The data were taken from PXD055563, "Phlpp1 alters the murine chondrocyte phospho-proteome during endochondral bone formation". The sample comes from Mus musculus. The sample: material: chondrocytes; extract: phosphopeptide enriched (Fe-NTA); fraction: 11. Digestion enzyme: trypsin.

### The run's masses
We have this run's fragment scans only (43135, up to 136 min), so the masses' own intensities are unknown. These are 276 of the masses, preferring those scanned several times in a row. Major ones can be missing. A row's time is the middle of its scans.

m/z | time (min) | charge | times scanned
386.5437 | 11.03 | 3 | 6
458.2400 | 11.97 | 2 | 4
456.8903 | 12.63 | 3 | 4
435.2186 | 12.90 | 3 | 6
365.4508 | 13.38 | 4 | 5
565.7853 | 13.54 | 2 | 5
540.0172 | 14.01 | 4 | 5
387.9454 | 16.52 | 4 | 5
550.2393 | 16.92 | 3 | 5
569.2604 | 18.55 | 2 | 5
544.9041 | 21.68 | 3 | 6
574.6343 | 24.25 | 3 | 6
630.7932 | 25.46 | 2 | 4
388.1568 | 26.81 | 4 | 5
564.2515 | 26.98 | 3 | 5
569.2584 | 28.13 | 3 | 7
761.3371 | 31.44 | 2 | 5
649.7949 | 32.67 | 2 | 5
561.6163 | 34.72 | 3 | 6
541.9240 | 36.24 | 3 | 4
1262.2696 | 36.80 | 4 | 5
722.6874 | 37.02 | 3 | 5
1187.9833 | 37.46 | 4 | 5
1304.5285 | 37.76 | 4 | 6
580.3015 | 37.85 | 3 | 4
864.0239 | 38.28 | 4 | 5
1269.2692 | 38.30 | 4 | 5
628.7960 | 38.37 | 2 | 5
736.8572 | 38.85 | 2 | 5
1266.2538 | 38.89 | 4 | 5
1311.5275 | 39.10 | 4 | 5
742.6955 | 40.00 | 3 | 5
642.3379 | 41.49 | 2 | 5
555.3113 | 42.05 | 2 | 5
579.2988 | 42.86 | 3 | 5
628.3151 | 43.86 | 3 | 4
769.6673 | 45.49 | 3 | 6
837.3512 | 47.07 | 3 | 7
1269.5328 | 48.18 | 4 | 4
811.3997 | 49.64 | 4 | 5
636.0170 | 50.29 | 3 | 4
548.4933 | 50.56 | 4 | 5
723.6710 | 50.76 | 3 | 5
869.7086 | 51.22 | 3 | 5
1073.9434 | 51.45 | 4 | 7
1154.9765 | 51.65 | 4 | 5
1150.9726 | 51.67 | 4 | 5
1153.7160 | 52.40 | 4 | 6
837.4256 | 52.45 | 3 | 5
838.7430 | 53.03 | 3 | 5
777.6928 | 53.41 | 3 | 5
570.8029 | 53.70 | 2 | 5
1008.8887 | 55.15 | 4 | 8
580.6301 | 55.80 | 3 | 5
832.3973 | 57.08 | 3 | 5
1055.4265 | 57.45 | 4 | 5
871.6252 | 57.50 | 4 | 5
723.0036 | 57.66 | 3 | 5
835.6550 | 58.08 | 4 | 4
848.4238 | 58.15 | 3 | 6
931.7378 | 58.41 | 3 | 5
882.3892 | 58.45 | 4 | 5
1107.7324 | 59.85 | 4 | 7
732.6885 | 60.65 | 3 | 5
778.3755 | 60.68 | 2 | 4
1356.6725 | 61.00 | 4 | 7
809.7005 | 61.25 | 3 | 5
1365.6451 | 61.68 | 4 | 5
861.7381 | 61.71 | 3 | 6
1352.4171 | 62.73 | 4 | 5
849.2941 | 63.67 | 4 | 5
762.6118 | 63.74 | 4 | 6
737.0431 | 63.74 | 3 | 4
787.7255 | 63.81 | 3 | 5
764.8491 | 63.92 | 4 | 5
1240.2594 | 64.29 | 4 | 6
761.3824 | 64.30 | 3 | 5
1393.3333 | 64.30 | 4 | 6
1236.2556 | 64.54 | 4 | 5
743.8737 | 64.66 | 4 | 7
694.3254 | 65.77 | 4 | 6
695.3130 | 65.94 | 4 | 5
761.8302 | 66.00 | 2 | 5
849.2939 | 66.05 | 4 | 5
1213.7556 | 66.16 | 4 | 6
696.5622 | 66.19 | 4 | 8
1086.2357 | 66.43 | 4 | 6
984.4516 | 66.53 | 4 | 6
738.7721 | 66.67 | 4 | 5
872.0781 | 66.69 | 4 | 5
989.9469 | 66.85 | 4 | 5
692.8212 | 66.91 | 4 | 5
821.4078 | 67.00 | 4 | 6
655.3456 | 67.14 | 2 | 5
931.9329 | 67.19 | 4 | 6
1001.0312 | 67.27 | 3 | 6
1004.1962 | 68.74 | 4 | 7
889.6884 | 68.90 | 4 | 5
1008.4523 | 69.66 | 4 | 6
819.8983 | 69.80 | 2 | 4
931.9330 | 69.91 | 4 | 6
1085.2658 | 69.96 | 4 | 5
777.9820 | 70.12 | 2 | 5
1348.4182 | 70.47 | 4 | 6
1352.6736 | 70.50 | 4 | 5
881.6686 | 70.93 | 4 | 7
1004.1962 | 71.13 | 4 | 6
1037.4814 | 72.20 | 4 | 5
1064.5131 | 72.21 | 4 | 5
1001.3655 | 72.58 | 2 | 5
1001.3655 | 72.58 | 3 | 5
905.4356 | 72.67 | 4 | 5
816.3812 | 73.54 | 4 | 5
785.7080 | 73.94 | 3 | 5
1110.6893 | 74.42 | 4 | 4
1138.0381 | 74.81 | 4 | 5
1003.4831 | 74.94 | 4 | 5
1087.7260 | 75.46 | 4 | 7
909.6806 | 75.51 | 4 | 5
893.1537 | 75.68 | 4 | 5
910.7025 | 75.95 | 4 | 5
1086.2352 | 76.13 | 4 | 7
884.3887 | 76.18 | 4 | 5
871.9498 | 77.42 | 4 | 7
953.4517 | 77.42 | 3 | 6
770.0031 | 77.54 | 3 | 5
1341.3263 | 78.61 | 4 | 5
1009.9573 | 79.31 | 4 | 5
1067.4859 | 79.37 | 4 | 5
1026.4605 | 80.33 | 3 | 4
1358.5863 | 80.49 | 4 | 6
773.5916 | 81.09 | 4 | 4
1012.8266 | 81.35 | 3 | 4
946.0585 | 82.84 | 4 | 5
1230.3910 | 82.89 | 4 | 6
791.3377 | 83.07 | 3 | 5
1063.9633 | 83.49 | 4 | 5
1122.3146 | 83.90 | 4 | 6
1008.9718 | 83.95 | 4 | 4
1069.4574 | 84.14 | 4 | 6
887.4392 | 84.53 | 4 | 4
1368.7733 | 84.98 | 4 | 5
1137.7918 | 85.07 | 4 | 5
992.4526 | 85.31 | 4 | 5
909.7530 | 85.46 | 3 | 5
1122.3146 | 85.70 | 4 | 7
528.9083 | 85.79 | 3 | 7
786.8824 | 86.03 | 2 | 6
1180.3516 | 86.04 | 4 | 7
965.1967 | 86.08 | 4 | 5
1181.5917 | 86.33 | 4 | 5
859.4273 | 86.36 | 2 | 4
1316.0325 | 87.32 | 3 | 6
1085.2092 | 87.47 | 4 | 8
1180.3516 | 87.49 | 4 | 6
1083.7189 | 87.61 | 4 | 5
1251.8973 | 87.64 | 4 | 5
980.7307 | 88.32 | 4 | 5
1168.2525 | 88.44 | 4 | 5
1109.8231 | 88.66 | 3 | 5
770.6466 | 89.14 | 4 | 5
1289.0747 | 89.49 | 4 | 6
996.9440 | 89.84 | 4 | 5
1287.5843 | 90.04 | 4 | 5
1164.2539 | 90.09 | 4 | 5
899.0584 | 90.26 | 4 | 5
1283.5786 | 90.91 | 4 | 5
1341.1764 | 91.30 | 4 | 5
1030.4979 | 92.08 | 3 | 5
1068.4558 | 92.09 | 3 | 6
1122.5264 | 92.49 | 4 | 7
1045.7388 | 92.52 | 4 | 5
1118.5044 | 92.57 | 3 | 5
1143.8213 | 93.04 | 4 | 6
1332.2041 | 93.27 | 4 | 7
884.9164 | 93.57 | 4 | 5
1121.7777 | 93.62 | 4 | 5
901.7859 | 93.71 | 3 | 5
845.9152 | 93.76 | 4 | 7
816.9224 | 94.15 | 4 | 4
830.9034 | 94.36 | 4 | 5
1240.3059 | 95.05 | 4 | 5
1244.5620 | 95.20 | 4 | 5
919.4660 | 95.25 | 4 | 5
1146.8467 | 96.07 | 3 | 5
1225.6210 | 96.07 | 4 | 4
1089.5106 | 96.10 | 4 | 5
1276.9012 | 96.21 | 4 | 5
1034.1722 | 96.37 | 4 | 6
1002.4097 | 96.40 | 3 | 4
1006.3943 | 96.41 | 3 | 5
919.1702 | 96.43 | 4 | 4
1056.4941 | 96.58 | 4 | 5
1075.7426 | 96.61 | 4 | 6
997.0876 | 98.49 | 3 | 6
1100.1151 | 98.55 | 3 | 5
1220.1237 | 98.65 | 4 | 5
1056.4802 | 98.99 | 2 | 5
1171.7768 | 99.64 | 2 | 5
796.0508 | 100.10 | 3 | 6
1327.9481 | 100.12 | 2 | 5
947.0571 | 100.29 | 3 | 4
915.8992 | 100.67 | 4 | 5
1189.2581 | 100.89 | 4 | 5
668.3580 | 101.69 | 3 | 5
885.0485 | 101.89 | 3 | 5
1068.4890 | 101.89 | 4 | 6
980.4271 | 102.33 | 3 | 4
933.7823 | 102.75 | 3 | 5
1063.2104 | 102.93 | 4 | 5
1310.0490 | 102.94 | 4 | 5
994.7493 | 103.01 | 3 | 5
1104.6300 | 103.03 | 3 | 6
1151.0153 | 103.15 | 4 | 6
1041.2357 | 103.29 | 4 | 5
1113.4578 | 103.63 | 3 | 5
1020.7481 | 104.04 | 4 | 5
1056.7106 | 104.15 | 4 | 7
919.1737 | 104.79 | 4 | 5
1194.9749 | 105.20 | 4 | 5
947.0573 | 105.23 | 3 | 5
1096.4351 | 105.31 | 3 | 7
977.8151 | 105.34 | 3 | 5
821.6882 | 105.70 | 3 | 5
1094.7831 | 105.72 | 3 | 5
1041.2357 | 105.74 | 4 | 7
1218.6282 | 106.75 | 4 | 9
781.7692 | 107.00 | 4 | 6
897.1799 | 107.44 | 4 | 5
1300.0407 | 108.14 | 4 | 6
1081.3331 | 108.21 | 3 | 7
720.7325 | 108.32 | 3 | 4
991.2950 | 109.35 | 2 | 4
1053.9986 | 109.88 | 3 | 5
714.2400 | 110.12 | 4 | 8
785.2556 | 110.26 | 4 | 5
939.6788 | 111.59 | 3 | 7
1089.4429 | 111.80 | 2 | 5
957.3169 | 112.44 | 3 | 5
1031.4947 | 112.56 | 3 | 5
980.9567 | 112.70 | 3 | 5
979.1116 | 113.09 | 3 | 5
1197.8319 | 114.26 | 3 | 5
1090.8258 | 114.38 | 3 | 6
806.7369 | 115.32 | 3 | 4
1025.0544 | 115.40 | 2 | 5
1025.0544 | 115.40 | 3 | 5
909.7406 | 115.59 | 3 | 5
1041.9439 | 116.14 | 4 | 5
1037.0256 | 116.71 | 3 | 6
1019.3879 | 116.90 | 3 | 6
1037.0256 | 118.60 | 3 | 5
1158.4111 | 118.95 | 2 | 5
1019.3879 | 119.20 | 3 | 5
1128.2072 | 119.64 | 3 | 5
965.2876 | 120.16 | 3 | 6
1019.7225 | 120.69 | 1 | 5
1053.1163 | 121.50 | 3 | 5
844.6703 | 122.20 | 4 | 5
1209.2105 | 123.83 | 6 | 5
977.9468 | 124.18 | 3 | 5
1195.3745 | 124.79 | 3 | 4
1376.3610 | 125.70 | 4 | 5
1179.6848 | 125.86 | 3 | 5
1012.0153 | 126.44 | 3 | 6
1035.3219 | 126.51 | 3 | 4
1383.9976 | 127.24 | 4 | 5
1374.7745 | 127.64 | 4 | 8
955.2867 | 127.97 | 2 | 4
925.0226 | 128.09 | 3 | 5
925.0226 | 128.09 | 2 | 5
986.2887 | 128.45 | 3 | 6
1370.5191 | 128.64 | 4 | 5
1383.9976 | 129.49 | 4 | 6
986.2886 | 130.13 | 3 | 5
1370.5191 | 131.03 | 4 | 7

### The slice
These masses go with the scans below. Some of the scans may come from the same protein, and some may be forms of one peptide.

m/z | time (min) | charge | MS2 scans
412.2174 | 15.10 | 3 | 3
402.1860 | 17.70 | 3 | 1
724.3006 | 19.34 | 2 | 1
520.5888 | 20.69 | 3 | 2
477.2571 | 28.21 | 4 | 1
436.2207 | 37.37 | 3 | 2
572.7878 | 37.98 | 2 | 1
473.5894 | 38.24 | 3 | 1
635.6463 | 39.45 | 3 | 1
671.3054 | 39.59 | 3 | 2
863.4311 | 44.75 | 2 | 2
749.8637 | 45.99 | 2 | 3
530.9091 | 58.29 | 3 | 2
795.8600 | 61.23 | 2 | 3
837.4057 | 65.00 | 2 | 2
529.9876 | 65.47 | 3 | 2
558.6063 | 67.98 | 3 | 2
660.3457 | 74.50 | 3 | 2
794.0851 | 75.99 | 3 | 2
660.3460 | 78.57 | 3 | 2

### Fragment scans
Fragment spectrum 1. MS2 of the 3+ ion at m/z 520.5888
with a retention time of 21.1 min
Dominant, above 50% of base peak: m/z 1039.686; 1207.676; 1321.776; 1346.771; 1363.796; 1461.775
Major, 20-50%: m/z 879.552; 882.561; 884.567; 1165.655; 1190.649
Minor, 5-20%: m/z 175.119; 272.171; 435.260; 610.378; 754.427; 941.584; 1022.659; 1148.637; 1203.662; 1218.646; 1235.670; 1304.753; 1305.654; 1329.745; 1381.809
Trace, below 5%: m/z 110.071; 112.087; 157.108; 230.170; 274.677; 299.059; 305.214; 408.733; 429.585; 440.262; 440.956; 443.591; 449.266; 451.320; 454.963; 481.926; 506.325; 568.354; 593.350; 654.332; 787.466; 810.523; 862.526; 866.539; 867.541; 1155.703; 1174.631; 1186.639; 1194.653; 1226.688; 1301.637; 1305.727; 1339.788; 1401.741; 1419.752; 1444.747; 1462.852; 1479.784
Plausible peptides:
1. [+304.2071]-SRHS[+79.9663]PRLS[+79.9663]R (confidence 0.60)
2. [+304.2071]-S[+79.9663]RHSPRLS[+79.9663]R (confidence 0.30)
The peaks do not settle the modification site.
Protein: Serine/arginine repetitive matrix protein 2 (Srrm2, Q8BTI8)
Peak identities under the best match:
175.119 → y1 +R
274.677 → b2^2 +[+304.2071]-SR
1218.646 → b7
157.108 → y1-H2O
610.378 → y5-H3PO4
754.427 → b4-H3PO4
1190.649 → a7
110.071 → immonium H
112.087 → immonium R-NH3
305.214 → intact tag

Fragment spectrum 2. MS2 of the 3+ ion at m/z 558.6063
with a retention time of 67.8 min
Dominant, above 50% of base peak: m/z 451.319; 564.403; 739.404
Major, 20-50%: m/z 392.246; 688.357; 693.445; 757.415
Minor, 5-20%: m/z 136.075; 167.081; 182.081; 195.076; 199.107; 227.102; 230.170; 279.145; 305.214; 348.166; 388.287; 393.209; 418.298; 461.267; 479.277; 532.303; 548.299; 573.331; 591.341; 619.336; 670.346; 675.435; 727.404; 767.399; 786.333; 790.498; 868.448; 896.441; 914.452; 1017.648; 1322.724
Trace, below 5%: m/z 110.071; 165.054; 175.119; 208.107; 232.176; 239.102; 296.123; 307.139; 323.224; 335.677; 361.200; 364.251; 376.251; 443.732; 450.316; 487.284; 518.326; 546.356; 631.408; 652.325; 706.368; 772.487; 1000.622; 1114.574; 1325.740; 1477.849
Plausible peptides:
1. [+304.2071]-SSS[+79.9663]AS[+79.9663]PELK[+304.2071] (confidence 0.95)
Protein: Serine/arginine repetitive matrix protein 2 (Srrm2, Q8BTI8)
Peak identities:
451.319 → y1 +K[+304.2071]
564.403 → y2 +L
693.445 → y3 +E
790.498 → y4 +P
392.246 → b1 +[+304.2071]-S
479.277 → b2 +S
675.435 → y3-H2O
772.487 → y4-H2O
461.267 → b2-H2O
548.299 → b3-H3PO4
619.336 → b4-H3PO4
786.333 → b5-H3PO4
364.251 → a1
305.214 → intact tag

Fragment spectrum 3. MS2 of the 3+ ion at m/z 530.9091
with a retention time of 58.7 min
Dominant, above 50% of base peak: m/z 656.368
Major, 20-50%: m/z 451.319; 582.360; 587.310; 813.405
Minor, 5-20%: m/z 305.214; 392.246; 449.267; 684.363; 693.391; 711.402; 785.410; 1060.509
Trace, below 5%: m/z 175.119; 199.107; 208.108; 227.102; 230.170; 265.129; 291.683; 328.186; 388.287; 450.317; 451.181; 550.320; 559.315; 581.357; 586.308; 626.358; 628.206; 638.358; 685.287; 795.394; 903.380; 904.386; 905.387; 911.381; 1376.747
Plausible peptides:
1. [+304.2071]-SGS[+79.9663]S[+79.9663]PEMK[+304.2071] (confidence 0.99)
Protein: Serine/arginine repetitive matrix protein 2 (Srrm2, Q8BTI8)
Peak identities:
451.319 → y1 +K[+304.2071]
582.360 → y2 +M
291.683 → y2^2
711.402 → y3 +E
392.246 → b1 +[+304.2071]-S
449.267 → b2 +G
693.391 → y3-H2O
685.287 → b4-H3PO4
911.381 → b6-H3PO4
305.214 → intact tag

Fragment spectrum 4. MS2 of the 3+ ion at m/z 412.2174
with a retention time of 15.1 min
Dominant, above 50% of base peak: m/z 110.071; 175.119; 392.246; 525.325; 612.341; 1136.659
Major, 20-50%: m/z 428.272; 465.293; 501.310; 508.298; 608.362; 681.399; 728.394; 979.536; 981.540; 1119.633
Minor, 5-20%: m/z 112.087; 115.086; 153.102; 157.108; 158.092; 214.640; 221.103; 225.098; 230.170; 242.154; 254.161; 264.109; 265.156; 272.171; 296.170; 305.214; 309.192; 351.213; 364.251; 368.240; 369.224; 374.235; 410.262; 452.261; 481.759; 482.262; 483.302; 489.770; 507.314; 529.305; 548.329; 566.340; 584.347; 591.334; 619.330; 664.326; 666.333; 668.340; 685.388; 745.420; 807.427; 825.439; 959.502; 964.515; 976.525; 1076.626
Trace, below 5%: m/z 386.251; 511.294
Plausible peptides:
1. [+304.2071]-SHT[+79.9663]PPRR (confidence 0.99)
Protein: Serine/arginine repetitive matrix protein 2 (Srrm2, Q8BTI8)
Peak identities:
175.119 → y1 +R
428.272 → y3 +PR
214.640 → y3^2
525.325 → y4 +P
392.246 → b1 +[+304.2071]-S
529.305 → b2 +H
265.156 → b2^2
157.108 → y1-H2O
158.092 → y1-NH3
410.262 → y3-H2O
507.314 → y4-H2O
508.298 → y4-NH3
608.362 → y5-H3PO4
745.420 → y6-H3PO4
511.294 → b2-H2O
612.341 → b3-H3PO4
364.251 → a1
501.310 → a2
254.161 → int(PR)
351.213 → int(PPR)
110.071 → immonium H
112.087 → immonium R-NH3
305.214 → intact tag

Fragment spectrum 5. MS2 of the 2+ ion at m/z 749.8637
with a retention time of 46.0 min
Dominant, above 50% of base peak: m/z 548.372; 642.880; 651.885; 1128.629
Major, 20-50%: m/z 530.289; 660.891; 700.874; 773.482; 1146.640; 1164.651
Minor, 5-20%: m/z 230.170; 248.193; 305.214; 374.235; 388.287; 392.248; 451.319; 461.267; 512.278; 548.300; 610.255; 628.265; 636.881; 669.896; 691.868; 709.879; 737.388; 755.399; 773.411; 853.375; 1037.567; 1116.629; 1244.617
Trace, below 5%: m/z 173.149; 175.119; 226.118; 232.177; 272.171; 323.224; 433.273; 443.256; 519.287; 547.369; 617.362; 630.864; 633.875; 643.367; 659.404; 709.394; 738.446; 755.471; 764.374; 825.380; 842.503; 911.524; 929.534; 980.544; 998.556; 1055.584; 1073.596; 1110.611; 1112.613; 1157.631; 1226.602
Plausible peptides:
1. [+304.2071]-S[+79.9663]SS[+79.9663]PQPK[+304.2071] (confidence 0.55)
2. [+304.2071]-SS[+79.9663]S[+79.9663]PQPK[+304.2071] (confidence 0.45)
The peaks do not settle the modification site.
Protein: Serine/arginine repetitive matrix protein 2 (Srrm2, Q8BTI8) (or a close relative)
Peak identities under the best match:
451.319 → y1 +K[+304.2071]
548.372 → y2 +P
773.482 → y4 +PQ
659.404 → y3-NH3
755.471 → y4-H2O
842.503 → y5-H3PO4
929.534 → y6-H3PO4
461.267 → b2-H3PO4
628.265 → b3-H3PO4
853.375 → b5-H3PO4
700.874 → precursor-H3PO4^2
305.214 → intact tag

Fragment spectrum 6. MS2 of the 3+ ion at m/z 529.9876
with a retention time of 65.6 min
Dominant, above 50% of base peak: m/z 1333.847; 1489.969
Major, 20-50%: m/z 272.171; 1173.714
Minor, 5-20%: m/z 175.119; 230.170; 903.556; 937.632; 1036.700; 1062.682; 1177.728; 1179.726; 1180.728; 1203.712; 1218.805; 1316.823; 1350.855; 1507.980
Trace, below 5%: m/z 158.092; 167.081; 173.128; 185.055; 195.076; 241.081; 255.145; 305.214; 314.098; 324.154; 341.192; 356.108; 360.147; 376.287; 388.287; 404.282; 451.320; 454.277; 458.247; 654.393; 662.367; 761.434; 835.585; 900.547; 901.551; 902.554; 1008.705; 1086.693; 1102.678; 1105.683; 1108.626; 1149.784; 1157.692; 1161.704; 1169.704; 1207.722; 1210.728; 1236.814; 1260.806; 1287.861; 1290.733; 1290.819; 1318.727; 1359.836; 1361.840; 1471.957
Plausible peptides:
1. [+304.2071]-VK[+304.2071]TVIS[+79.9663]PR (confidence 0.99)
Protein: Serine/arginine repetitive matrix protein 2 (Srrm2, Q8BTI8)
Peak identities:
175.119 → y1 +R
272.171 → y2 +P
404.282 → b1 +[+304.2071]-V
937.632 → b3 +K[+304.2071]T
1036.700 → b4 +V
1149.784 → b5 +I
158.092 → y1-NH3
255.145 → y2-NH3
341.192 → y3-H3PO4
454.277 → y4-H3PO4
654.393 → y6-H3PO4
1086.693 → y7-H3PO4
1218.805 → b6-H3PO4
376.287 → a1
1008.705 → a4
305.214 → intact tag

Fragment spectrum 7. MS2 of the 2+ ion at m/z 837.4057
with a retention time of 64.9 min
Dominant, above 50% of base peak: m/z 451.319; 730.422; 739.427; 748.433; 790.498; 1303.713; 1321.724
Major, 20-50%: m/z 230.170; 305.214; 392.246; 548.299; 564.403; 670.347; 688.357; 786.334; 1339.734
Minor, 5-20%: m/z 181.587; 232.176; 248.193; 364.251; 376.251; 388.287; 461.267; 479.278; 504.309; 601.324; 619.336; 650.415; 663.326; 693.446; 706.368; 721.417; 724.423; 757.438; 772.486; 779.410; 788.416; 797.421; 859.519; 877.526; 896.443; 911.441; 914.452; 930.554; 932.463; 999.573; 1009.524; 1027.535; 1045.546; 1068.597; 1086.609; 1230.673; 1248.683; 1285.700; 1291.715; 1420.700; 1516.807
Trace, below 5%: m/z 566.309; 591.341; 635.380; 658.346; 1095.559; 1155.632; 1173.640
The same neutral mass as scan 2, at another charge, but 3 min earlier. Shared peaks include that scan's b1, b2, y1, y2, y3 and y4.
Plausible peptides:
1. [+304.2071]-SSS[+79.9663]AS[+79.9663]PELK[+304.2071] (confidence 0.95)
Protein: Serine/arginine repetitive matrix protein 2 (Srrm2, Q8BTI8)
Peak identities:
451.319 → y1 +K[+304.2071]
564.403 → y2 +L
693.446 → y3 +E
790.498 → y4 +P
392.246 → b1 +[+304.2071]-S
479.278 → b2 +S
772.486 → y4-H2O
859.519 → y5-H3PO4
930.554 → y6-H3PO4
461.267 → b2-H2O
548.299 → b3-H3PO4
619.336 → b4-H3PO4
786.334 → b5-H3PO4
364.251 → a1
788.416 → precursor-H3PO4^2
305.214 → intact tag

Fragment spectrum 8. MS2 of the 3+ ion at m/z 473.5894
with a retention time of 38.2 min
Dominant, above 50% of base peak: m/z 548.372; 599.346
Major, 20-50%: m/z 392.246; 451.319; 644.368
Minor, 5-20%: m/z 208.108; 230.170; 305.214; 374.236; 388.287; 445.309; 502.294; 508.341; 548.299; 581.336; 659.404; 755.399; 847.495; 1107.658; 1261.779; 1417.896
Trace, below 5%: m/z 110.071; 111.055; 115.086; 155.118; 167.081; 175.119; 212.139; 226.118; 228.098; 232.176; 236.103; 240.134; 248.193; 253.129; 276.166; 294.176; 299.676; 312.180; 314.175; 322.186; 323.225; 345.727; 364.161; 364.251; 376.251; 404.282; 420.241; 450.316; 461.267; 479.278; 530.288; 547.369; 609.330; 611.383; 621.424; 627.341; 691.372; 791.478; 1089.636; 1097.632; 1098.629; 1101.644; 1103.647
Plausible peptides:
1. [+304.2071]-SSS[+79.9663]PQPK[+304.2071] (confidence 0.98)
Protein: Serine/arginine repetitive matrix protein 2 (Srrm2, Q8BTI8) (or a close relative)
Peak identities:
451.319 → y1 +K[+304.2071]
548.372 → y2 +P
392.246 → b1 +[+304.2071]-S
479.278 → b2 +S
659.404 → y3-NH3
461.267 → b2-H2O
548.299 → b3-H3PO4
364.251 → a1
305.214 → intact tag

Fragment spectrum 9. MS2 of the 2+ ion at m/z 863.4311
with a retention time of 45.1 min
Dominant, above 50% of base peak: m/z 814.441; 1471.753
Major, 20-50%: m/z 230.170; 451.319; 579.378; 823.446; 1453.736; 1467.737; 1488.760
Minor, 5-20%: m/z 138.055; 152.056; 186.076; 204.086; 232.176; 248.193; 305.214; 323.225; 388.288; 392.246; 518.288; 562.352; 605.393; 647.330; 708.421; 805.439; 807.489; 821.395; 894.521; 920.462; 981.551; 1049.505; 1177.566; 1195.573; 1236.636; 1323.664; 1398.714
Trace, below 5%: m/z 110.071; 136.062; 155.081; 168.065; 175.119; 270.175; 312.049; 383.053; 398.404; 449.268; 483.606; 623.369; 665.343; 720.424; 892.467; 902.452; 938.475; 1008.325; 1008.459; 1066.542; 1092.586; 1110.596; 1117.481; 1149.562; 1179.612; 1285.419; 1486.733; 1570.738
Plausible peptides:
1. [+304.2071]-SGS[+79.9663]ESSVEQK[+304.2071] (confidence 0.98)
Protein: Serine/arginine repetitive matrix protein 2 (Srrm2, Q8BTI8)
Peak identities:
451.319 → y1 +K[+304.2071]
579.378 → y2 +Q
708.421 → y3 +E
807.489 → y4 +V
894.521 → y5 +S
981.551 → y6 +S
1110.596 → y7 +E
392.246 → b1 +[+304.2071]-S
449.268 → b2 +G
562.352 → y2-NH3
1092.586 → y7-H2O
1179.612 → y8-H3PO4
1236.636 → y9-H3PO4
518.288 → b3-H3PO4
647.330 → b4-H3PO4
821.395 → b6-H3PO4
920.462 → b7-H3PO4
1049.505 → b8-H3PO4
1177.566 → b9-H3PO4
814.441 → precursor-H3PO4^2
305.214 → intact tag

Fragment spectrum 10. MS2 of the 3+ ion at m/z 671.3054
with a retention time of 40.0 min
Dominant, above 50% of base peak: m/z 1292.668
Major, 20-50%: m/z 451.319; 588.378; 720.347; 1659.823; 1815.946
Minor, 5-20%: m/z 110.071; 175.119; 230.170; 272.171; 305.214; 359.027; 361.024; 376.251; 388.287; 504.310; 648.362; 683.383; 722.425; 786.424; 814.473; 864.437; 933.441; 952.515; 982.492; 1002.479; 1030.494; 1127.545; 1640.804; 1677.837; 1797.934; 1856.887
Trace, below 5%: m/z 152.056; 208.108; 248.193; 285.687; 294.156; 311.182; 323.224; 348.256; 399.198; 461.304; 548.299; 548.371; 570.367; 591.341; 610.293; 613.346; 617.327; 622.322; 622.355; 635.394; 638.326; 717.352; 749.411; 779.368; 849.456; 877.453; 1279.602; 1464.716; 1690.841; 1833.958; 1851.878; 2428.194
Plausible peptides:
1. [+304.2071]-AQSGTDS[+79.9663]S[+79.9663]PEHK[+304.2071] (confidence 0.99)
Protein: Serine/arginine repetitive matrix protein 2 (Srrm2, Q8BTI8)
Peak identities:
451.319 → y1 +K[+304.2071]
588.378 → y2 +H
814.473 → y4 +PE
376.251 → b1 +[+304.2071]-A
504.310 → b2 +Q
591.341 → b3 +S
648.362 → b4 +G
749.411 → b5 +T
864.437 → b6 +D
570.367 → y2-H2O
348.256 → a1
110.071 → immonium H
305.214 → intact tag

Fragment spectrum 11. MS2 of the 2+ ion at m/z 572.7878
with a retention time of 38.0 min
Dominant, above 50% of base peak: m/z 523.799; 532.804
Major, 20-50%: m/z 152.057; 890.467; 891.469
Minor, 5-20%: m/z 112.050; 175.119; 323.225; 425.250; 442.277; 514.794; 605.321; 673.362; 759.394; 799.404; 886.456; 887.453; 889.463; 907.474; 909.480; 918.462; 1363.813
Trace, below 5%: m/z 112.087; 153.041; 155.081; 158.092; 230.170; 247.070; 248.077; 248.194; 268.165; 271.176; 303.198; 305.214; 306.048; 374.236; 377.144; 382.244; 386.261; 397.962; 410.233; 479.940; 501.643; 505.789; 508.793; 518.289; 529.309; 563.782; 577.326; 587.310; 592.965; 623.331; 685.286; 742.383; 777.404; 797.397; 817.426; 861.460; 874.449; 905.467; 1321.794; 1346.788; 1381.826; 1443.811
Plausible peptides:
1. [+304.2071]-S[+79.9663]GSSPGLR (confidence 0.99)
Protein: Serine/arginine repetitive matrix protein 2 (Srrm2, Q8BTI8)
Peak identities:
175.119 → y1 +R
442.277 → y4 +PGL
529.309 → y5 +S
673.362 → y7 +GS
158.092 → y1-NH3
271.176 → y2-NH3
425.250 → y4-NH3
518.289 → b3-H3PO4
605.321 → b4-H3PO4
685.286 → b4-H2O
759.394 → b6-H3PO4
523.799 → precursor-H3PO4^2
563.782 → precursor-H2O^2
268.165 → int(PGL)
112.087 → immonium R-NH3
305.214 → intact tag

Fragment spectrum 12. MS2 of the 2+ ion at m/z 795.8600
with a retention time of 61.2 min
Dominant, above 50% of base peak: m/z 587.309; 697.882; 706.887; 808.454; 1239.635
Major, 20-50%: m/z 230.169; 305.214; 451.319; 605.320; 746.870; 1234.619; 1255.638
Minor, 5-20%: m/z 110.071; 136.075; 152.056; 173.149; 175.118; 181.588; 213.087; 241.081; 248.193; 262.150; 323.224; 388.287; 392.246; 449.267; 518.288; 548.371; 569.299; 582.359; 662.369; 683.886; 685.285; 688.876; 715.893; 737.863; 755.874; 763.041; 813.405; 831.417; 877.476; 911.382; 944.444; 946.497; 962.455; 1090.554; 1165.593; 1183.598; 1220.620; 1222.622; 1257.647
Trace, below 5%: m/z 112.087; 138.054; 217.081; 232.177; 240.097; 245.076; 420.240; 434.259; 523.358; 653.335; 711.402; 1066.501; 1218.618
The same neutral mass as scan 3, at another charge, but 3 min later. Shared peaks include scan 3's b1, b2, y1, y2 and y3.
Plausible peptides:
1. [+304.2071]-SGS[+79.9663]S[+79.9663]PEMK[+304.2071] (confidence 0.99)
Protein: Serine/arginine repetitive matrix protein 2 (Srrm2, Q8BTI8)
Peak identities:
451.319 → y1 +K[+304.2071]
582.359 → y2 +M
711.402 → y3 +E
808.454 → y4 +P
392.246 → b1 +[+304.2071]-S
449.267 → b2 +G
877.476 → y5-H3PO4
518.288 → b3-H3PO4
685.285 → b4-H3PO4
911.382 → b6-H3PO4
746.870 → precursor-H3PO4^2
305.214 → intact tag

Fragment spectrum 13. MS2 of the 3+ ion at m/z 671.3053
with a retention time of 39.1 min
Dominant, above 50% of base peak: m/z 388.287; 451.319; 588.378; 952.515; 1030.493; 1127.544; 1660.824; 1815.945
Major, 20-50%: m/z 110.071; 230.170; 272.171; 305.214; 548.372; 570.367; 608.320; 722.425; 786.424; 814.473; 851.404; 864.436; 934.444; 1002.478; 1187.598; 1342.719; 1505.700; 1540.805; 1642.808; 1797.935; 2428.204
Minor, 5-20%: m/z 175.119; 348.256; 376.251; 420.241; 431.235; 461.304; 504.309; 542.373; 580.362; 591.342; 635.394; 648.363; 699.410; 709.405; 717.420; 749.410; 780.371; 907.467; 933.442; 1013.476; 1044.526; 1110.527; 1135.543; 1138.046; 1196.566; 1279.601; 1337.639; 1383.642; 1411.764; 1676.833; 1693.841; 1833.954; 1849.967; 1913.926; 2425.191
Same precursor as scan 10. The peaks in common include scan 10's b2, b3, b4, b5, b6, y1, y2 and y4.
Plausible peptides:
1. [+304.2071]-AQSGTDS[+79.9663]S[+79.9663]PEHK[+304.2071] (confidence 0.99)
Protein: Serine/arginine repetitive matrix protein 2 (Srrm2, Q8BTI8)
Peak identities:
451.319 → y1 +K[+304.2071]
588.378 → y2 +H
717.420 → y3 +E
814.473 → y4 +P
376.251 → b1 +[+304.2071]-A
504.309 → b2 +Q
591.342 → b3 +S
648.363 → b4 +G
749.410 → b5 +T
864.436 → b6 +D
570.367 → y2-H2O
699.410 → y3-H2O
348.256 → a1
110.071 → immonium H
305.214 → intact tag

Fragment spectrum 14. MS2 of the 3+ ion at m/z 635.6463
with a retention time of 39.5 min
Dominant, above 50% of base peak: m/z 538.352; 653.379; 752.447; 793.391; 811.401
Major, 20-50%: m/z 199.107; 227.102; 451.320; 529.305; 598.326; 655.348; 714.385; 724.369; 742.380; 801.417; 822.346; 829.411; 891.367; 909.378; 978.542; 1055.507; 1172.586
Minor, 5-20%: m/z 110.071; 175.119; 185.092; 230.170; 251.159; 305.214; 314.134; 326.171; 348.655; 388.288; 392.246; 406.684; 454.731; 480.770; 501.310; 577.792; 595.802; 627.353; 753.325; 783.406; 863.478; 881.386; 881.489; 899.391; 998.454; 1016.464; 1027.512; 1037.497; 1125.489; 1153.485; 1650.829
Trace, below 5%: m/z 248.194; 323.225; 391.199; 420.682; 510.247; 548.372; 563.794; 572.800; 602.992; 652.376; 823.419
Plausible peptides:
1. [+304.2071]-SHS[+79.9663]GSSPEVDSK[+304.2071] (confidence 0.99)
Protein: Serine/arginine repetitive matrix protein 2 (Srrm2, Q8BTI8)
Peak identities:
451.320 → y1 +K[+304.2071]
538.352 → y2 +S
653.379 → y3 +D
752.447 → y4 +V
881.489 → y5 +E
978.542 → y6 +P
392.246 → b1 +[+304.2071]-S
529.305 → b2 +H
348.655 → b3^2 +S[+79.9663]
753.325 → b4 +G
420.682 → b5^2 +S
1153.485 → b8 +SPE
863.478 → y5-H2O
480.770 → y6-H2O^2
598.326 → b3-H3PO4
655.348 → b4-H3PO4
742.380 → b5-H3PO4
822.346 → b5-H2O
829.411 → b6-H3PO4
909.378 → b6-H2O
1055.507 → b8-H3PO4
577.792 → b9-H3PO4^2
501.310 → a2
1125.489 → a8
602.992 → precursor-H3PO4^3
185.092 → int(SP)
199.107 → int(PE-CO)
227.102 → int(PE)
314.134 → int(SPE)
326.171 → int(PEV)
110.071 → immonium H
305.214 → intact tag

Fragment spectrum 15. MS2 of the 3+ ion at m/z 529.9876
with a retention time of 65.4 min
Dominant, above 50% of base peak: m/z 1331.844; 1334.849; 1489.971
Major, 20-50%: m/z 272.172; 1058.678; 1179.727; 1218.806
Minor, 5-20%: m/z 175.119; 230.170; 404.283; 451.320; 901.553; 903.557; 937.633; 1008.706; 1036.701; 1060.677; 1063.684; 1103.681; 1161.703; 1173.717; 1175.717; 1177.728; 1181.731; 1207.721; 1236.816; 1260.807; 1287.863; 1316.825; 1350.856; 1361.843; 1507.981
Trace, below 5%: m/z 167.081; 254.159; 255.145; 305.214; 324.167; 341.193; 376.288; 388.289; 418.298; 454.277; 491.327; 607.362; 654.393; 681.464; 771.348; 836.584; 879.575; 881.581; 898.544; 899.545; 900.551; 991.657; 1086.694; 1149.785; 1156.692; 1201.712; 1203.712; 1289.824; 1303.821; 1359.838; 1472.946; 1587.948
The same precursor as scan 6 and at about the same time. Recurring here: that scan's b1, b3, b4, b5, y1 and y2.
Plausible peptides:
1. [+304.2071]-VK[+304.2071]TVIS[+79.9663]PR (confidence 0.99)
Protein: Serine/arginine repetitive matrix protein 2 (Srrm2, Q8BTI8)
Peak identities:
175.119 → y1 +R
272.172 → y2 +P
404.283 → b1 +[+304.2071]-V
836.584 → b2 +K[+304.2071]
937.633 → b3 +T
1036.701 → b4 +V
1149.785 → b5 +I
254.159 → y2-H2O
255.145 → y2-NH3
341.193 → y3-H3PO4
454.277 → y4-H3PO4
654.393 → y6-H3PO4
1086.694 → y7-H3PO4
1218.806 → b6-H3PO4
376.288 → a1
1008.706 → a4
1587.948 → precursor
305.214 → intact tag

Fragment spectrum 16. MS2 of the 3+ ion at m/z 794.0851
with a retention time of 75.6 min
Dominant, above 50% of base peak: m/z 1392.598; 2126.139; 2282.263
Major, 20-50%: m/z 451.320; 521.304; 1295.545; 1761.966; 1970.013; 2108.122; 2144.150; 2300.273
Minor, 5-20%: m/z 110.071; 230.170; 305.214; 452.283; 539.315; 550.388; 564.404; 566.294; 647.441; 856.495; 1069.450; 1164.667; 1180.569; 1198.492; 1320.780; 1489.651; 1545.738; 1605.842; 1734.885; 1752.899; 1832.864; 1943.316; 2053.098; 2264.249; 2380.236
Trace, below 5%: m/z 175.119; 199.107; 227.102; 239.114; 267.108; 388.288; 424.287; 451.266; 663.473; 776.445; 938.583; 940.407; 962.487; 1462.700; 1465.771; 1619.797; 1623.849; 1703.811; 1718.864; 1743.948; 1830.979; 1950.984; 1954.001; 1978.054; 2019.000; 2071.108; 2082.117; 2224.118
Plausible peptides:
1. [+304.2071]-FS[+79.9663]PTQDRPESSTVLK[+304.2071] (confidence 0.60)
2. [+304.2071]-FSPT[+79.9663]QDRPESSTVLK[+304.2071] (confidence 0.40)
The peaks do not settle the modification site.
Protein: Serine/arginine repetitive matrix protein 2 (Srrm2, Q8BTI8)
Peak identities under the best match:
451.320 → y1 +K[+304.2071]
564.404 → y2 +L
663.473 → y3 +V
938.583 → y6 +SST
1320.780 → y9 +RPE
1761.966 → y13
452.283 → b1 +[+304.2071]-F
1743.948 → y13-H2O
1830.979 → y14-H3PO4
521.304 → b2-H3PO4
962.487 → b6-H3PO4
1619.797 → b12-H3PO4
1718.864 → b13-H3PO4
424.287 → a1
2380.236 → precursor
305.214 → intact tag

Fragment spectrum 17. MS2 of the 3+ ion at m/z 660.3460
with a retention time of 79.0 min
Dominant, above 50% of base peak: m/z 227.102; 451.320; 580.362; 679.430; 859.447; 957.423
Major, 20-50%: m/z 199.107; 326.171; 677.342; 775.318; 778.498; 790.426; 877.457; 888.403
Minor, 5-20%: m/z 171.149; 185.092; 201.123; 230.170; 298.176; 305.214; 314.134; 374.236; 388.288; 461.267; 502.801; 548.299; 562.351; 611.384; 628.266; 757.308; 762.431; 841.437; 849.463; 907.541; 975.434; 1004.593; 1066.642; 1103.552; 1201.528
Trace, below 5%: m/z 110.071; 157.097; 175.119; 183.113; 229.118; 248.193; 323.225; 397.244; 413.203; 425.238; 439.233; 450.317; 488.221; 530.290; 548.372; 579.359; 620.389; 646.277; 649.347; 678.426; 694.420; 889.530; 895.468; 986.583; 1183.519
Plausible peptides:
1. [+304.2071]-S[+79.9663]SSELSPEVVEK[+304.2071] (confidence 0.80)
2. [+304.2071]-SS[+79.9663]SELSPEVVEK[+304.2071] (confidence 0.15)
The peaks do not settle the modification site.
Protein: Serine/arginine repetitive matrix protein 2 (Srrm2, Q8BTI8)
Peak identities under the best match:
451.320 → y1 +K[+304.2071]
580.362 → y2 +E
679.430 → y3 +V
778.498 → y4 +V
907.541 → y5 +E
1004.593 → y6 +P
502.801 → y6^2
646.277 → b3 +[+304.2071]-S[+79.9663]SS
775.318 → b4 +E
888.403 → b5 +L
975.434 → b6 +S
1201.528 → b8 +PE
562.351 → y2-H2O
889.530 → y5-H2O
986.583 → y6-H2O
461.267 → b2-H3PO4
548.299 → b3-H3PO4
628.266 → b3-H2O
677.342 → b4-H3PO4
757.308 → b4-H2O
790.426 → b5-H3PO4
877.457 → b6-H3PO4
957.423 → b6-H2O
1103.552 → b8-H3PO4
1183.519 → b8-H2O
157.097 → int(SP-CO)
183.113 → int(LS-H2O)
185.092 → int(SP)
199.107 → int(PE-CO)
201.123 → int(LS)
227.102 → int(PE)
229.118 → int(EV)
298.176 → int(LSP)
314.134 → int(SPE)
326.171 → int(PEV)
413.203 → int(SPEV)
425.238 → int(PEVV)
305.214 → intact tag

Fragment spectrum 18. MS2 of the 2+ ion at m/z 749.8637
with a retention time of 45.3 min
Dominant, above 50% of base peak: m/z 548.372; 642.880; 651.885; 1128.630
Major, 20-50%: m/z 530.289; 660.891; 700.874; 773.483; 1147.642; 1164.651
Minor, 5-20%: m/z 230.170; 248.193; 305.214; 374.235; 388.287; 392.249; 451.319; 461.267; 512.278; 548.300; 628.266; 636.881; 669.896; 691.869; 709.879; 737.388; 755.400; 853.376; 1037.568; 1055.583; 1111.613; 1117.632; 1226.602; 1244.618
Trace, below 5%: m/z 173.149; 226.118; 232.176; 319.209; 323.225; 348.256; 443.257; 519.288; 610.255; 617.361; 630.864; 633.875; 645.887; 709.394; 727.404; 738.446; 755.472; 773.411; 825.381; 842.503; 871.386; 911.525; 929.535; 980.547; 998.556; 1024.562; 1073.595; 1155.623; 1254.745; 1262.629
Plausible peptides:
1. [+304.2071]-S[+79.9663]SS[+79.9663]PQPK[+304.2071] (confidence 0.70)
2. [+304.2071]-SS[+79.9663]S[+79.9663]PQPK[+304.2071] (confidence 0.30)
The peaks do not settle the modification site.
Protein: Serine/arginine repetitive matrix protein 2 (Srrm2, Q8BTI8) (or a close relative)
Peak identities under the best match:
451.319 → y1 +K[+304.2071]
548.372 → y2 +P
773.483 → y4 +PQ
755.472 → y4-H2O
842.503 → y5-H3PO4
929.535 → y6-H3PO4
461.267 → b2-H3PO4
628.266 → b3-H3PO4
853.376 → b5-H3PO4
700.874 → precursor-H3PO4^2
305.214 → intact tag

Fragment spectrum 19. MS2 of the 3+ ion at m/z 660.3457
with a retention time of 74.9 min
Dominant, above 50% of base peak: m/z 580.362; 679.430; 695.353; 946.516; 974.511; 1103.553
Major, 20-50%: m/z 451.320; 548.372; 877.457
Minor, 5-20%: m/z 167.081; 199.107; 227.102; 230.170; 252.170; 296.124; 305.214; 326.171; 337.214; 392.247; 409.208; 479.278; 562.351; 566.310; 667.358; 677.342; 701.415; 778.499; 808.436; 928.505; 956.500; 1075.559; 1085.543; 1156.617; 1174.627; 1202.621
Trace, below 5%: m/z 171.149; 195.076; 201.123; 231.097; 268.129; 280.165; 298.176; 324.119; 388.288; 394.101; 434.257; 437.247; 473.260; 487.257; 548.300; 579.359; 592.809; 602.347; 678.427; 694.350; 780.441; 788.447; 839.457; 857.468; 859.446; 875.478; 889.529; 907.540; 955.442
Plausible peptides:
1. [+304.2071]-SSSELS[+79.9663]PEVVEK[+304.2071] (confidence 0.99)
Protein: Serine/arginine repetitive matrix protein 2 (Srrm2, Q8BTI8)
Peak identities:
451.320 → y1 +K[+304.2071]
580.362 → y2 +E
679.430 → y3 +V
778.499 → y4 +V
907.540 → y5 +E
392.247 → b1 +[+304.2071]-S
479.278 → b2 +S
566.310 → b3 +S
695.353 → b4 +E
808.436 → b5 +L
562.351 → y2-H2O
889.529 → y5-H2O
548.300 → b3-H2O
677.342 → b4-H2O
877.457 → b6-H3PO4
974.511 → b7-H3PO4
1103.553 → b8-H3PO4
1202.621 → b9-H3PO4
667.358 → a4
780.441 → a5
199.107 → int(PE-CO)
227.102 → int(PE)
326.171 → int(PEV)
394.101 → int(S[+79.9663]PE)
305.214 → intact tag

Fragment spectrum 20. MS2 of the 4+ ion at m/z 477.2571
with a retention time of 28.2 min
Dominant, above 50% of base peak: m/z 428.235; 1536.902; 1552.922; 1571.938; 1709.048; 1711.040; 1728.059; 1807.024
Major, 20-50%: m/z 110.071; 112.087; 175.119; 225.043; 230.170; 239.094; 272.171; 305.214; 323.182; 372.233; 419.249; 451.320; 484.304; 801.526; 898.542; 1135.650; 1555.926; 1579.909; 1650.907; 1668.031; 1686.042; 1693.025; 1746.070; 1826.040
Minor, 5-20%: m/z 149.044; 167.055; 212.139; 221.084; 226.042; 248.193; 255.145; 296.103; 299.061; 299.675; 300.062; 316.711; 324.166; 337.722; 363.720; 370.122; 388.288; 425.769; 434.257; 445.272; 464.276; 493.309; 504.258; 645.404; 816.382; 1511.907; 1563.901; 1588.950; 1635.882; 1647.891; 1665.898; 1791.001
Plausible peptides:
1. [+304.2071]-RGRS[+79.9663]PS[+79.9663]PK[+304.2071]PR (confidence 0.90)
Protein: Serine/arginine repetitive matrix protein 2 (Srrm2, Q8BTI8)
Peak identities:
175.119 → y1 +R
272.171 → y2 +P
801.526 → y4 +PK[+304.2071]
337.722 → b3^2 +[+304.2071]-RGR
255.145 → y2-NH3
484.304 → y6-H3PO4^2
372.233 → b4-H3PO4^2
504.258 → b6-H3PO4^2
112.087 → immonium R-NH3
305.214 → intact tag

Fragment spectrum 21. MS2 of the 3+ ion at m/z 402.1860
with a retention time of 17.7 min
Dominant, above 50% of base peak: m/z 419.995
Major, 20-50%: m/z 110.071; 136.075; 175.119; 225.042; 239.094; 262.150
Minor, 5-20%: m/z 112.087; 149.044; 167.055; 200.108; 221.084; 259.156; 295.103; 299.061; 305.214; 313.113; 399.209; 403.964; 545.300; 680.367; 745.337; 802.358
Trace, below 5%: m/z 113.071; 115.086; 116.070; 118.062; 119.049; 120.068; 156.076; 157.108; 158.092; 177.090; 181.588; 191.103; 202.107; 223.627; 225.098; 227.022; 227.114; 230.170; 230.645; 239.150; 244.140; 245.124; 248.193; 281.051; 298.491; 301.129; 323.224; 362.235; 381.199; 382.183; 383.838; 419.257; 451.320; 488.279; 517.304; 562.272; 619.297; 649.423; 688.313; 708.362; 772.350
Plausible peptides:
1. [+304.2071]-GGS[+79.9663]GYHSR (confidence 0.99)
Protein: Serine/arginine repetitive matrix protein 2 (Srrm2, Q8BTI8)
Peak identities:
175.119 → y1 +R
262.150 → y2 +S
399.209 → y3 +H
200.108 → y3^2
562.272 → y4 +Y
619.297 → y5 +G
362.235 → b1 +[+304.2071]-G
419.257 → b2 +G
157.108 → y1-H2O
158.092 → y1-NH3
244.140 → y2-H2O
245.124 → y2-NH3
381.199 → y3-H2O
382.183 → y3-NH3
191.103 → y3-H2O^2
688.313 → y6-H3PO4
745.337 → y7-H3PO4
488.279 → b3-H3PO4
545.300 → b4-H3PO4
708.362 → b5-H3PO4
110.071 → immonium H
112.087 → immonium R-NH3
136.075 → immonium Y
305.214 → intact tag

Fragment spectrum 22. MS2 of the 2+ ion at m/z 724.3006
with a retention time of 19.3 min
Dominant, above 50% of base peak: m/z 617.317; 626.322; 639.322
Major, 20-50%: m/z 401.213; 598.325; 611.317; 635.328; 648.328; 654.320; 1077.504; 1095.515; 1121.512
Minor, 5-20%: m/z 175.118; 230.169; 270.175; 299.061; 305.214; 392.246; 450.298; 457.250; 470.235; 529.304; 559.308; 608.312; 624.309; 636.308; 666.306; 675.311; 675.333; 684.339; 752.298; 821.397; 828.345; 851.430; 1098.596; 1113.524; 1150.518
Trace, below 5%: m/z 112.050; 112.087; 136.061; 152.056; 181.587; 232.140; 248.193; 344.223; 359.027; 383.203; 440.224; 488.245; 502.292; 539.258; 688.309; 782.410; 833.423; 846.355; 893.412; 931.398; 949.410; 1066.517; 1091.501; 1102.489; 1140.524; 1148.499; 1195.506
Plausible peptides:
1. [+304.2071]-SHS[+79.9663]PSS[+79.9663]PER (confidence 0.95)
Protein: Serine/arginine repetitive matrix protein 2 (Srrm2, Q8BTI8)
Peak identities:
175.118 → y1 +R
401.213 → y3 +PE
752.298 → y6 +PSS[+79.9663]
392.246 → b1 +[+304.2071]-S
529.304 → b2 +H
383.203 → y3-H2O
470.235 → y4-H3PO4
654.320 → y6-H3PO4
598.325 → b3-H3PO4
782.410 → b5-H3PO4
949.410 → b6-H3PO4
675.311 → precursor-H3PO4^2
112.087 → immonium R-NH3
305.214 → intact tag

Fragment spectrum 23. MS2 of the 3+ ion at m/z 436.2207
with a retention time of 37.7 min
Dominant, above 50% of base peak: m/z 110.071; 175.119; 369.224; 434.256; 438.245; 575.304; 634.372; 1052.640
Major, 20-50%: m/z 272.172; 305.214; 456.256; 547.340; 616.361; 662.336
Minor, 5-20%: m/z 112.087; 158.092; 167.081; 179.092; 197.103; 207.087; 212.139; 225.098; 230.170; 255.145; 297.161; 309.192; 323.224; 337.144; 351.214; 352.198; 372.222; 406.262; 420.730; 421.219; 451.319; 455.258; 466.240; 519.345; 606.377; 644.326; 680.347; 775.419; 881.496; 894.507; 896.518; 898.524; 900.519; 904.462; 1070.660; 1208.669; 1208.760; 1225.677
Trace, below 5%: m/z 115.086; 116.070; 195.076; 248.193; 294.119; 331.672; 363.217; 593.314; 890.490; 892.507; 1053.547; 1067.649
Plausible peptides:
1. [+304.2071]-ELSHS[+79.9663]PPR (confidence 0.98)
Protein: Serine/arginine repetitive matrix protein 2 (Srrm2, Q8BTI8)
Peak identities:
175.119 → y1 +R
272.172 → y2 +P
369.224 → y3 +P
337.144 → y5^2 +HS[+79.9663]
225.098 → y5^3
434.256 → b1 +[+304.2071]-E
547.340 → b2 +L
634.372 → b3 +S
158.092 → y1-NH3
255.145 → y2-NH3
351.214 → y3-H2O
352.198 → y3-NH3
438.245 → y4-H3PO4
575.304 → y5-H3PO4
662.336 → y6-H3PO4
331.672 → y6-H3PO4^2
775.419 → y7-H3PO4
616.361 → b3-H2O
420.730 → b5-H3PO4^2
406.262 → a1
519.345 → a2
606.377 → a3
110.071 → immonium H
112.087 → immonium R-NH3
305.214 → intact tag

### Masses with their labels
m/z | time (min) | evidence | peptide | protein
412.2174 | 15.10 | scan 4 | [+304.2071]-SHT[+79.9663]PPRR | Srrm2
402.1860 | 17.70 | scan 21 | [+304.2071]-GGS[+79.9663]GYHSR | Srrm2
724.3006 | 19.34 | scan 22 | [+304.2071]-SHS[+79.9663]PSS[+79.9663]PER | Srrm2
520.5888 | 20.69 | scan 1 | [+304.2071]-SRHS[+79.9663]PRLS[+79.9663]R (site uncertain) | Srrm2
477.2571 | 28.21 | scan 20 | [+304.2071]-RGRS[+79.9663]PS[+79.9663]PK[+304.2071]PR | Srrm2
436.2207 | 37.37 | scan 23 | [+304.2071]-ELSHS[+79.9663]PPR | Srrm2
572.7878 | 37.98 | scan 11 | [+304.2071]-S[+79.9663]GSSPGLR | Srrm2
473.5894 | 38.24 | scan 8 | [+304.2071]-SSS[+79.9663]PQPK[+304.2071] | Srrm2 (or a close relative)
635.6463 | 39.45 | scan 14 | [+304.2071]-SHS[+79.9663]GSSPEVDSK[+304.2071] | Srrm2
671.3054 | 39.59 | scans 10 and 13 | [+304.2071]-AQSGTDS[+79.9663]S[+79.9663]PEHK[+304.2071] | Srrm2
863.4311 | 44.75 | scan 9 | [+304.2071]-SGS[+79.9663]ESSVEQK[+304.2071] | Srrm2
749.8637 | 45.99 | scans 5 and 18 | [+304.2071]-S[+79.9663]SS[+79.9663]PQPK[+304.2071] (site uncertain) | Srrm2 (or a close relative)
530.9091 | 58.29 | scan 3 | [+304.2071]-SGS[+79.9663]S[+79.9663]PEMK[+304.2071] | Srrm2
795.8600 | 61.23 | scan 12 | [+304.2071]-SGS[+79.9663]S[+79.9663]PEMK[+304.2071] | Srrm2
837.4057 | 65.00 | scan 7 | [+304.2071]-SSS[+79.9663]AS[+79.9663]PELK[+304.2071] | Srrm2
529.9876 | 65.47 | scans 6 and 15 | [+304.2071]-VK[+304.2071]TVIS[+79.9663]PR | Srrm2
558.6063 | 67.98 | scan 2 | [+304.2071]-SSS[+79.9663]AS[+79.9663]PELK[+304.2071] | Srrm2
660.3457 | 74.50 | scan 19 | [+304.2071]-SSSELS[+79.9663]PEVVEK[+304.2071] | Srrm2
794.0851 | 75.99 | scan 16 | [+304.2071]-FS[+79.9663]PTQDRPESSTVLK[+304.2071] (site uncertain) | Srrm2
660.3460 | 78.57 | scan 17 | [+304.2071]-S[+79.9663]SSELSPEVVEK[+304.2071] (site uncertain) | Srrm2

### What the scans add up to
- Scans 1, 2, 3, 4, 5, 6, 7, 8, 9, 10, 11, 12, 13, 14, 15, 16, 17, 18, 19, 20, 21, 22 and 23: 16 peptides of Serine/arginine repetitive matrix protein 2 (Srrm2, Q8BTI8). These scans cover residues 886-900, 1150-1164, 1274-1281, 1338-1349, 1376-1384, 1397-1404, 1453-1461, 1473-1482, 1533-1561, 1570-1581, 1638-1644, 1715-1724 and 1772-1779 of its 2703 residues. 1 of the peptides could also come from a close relative.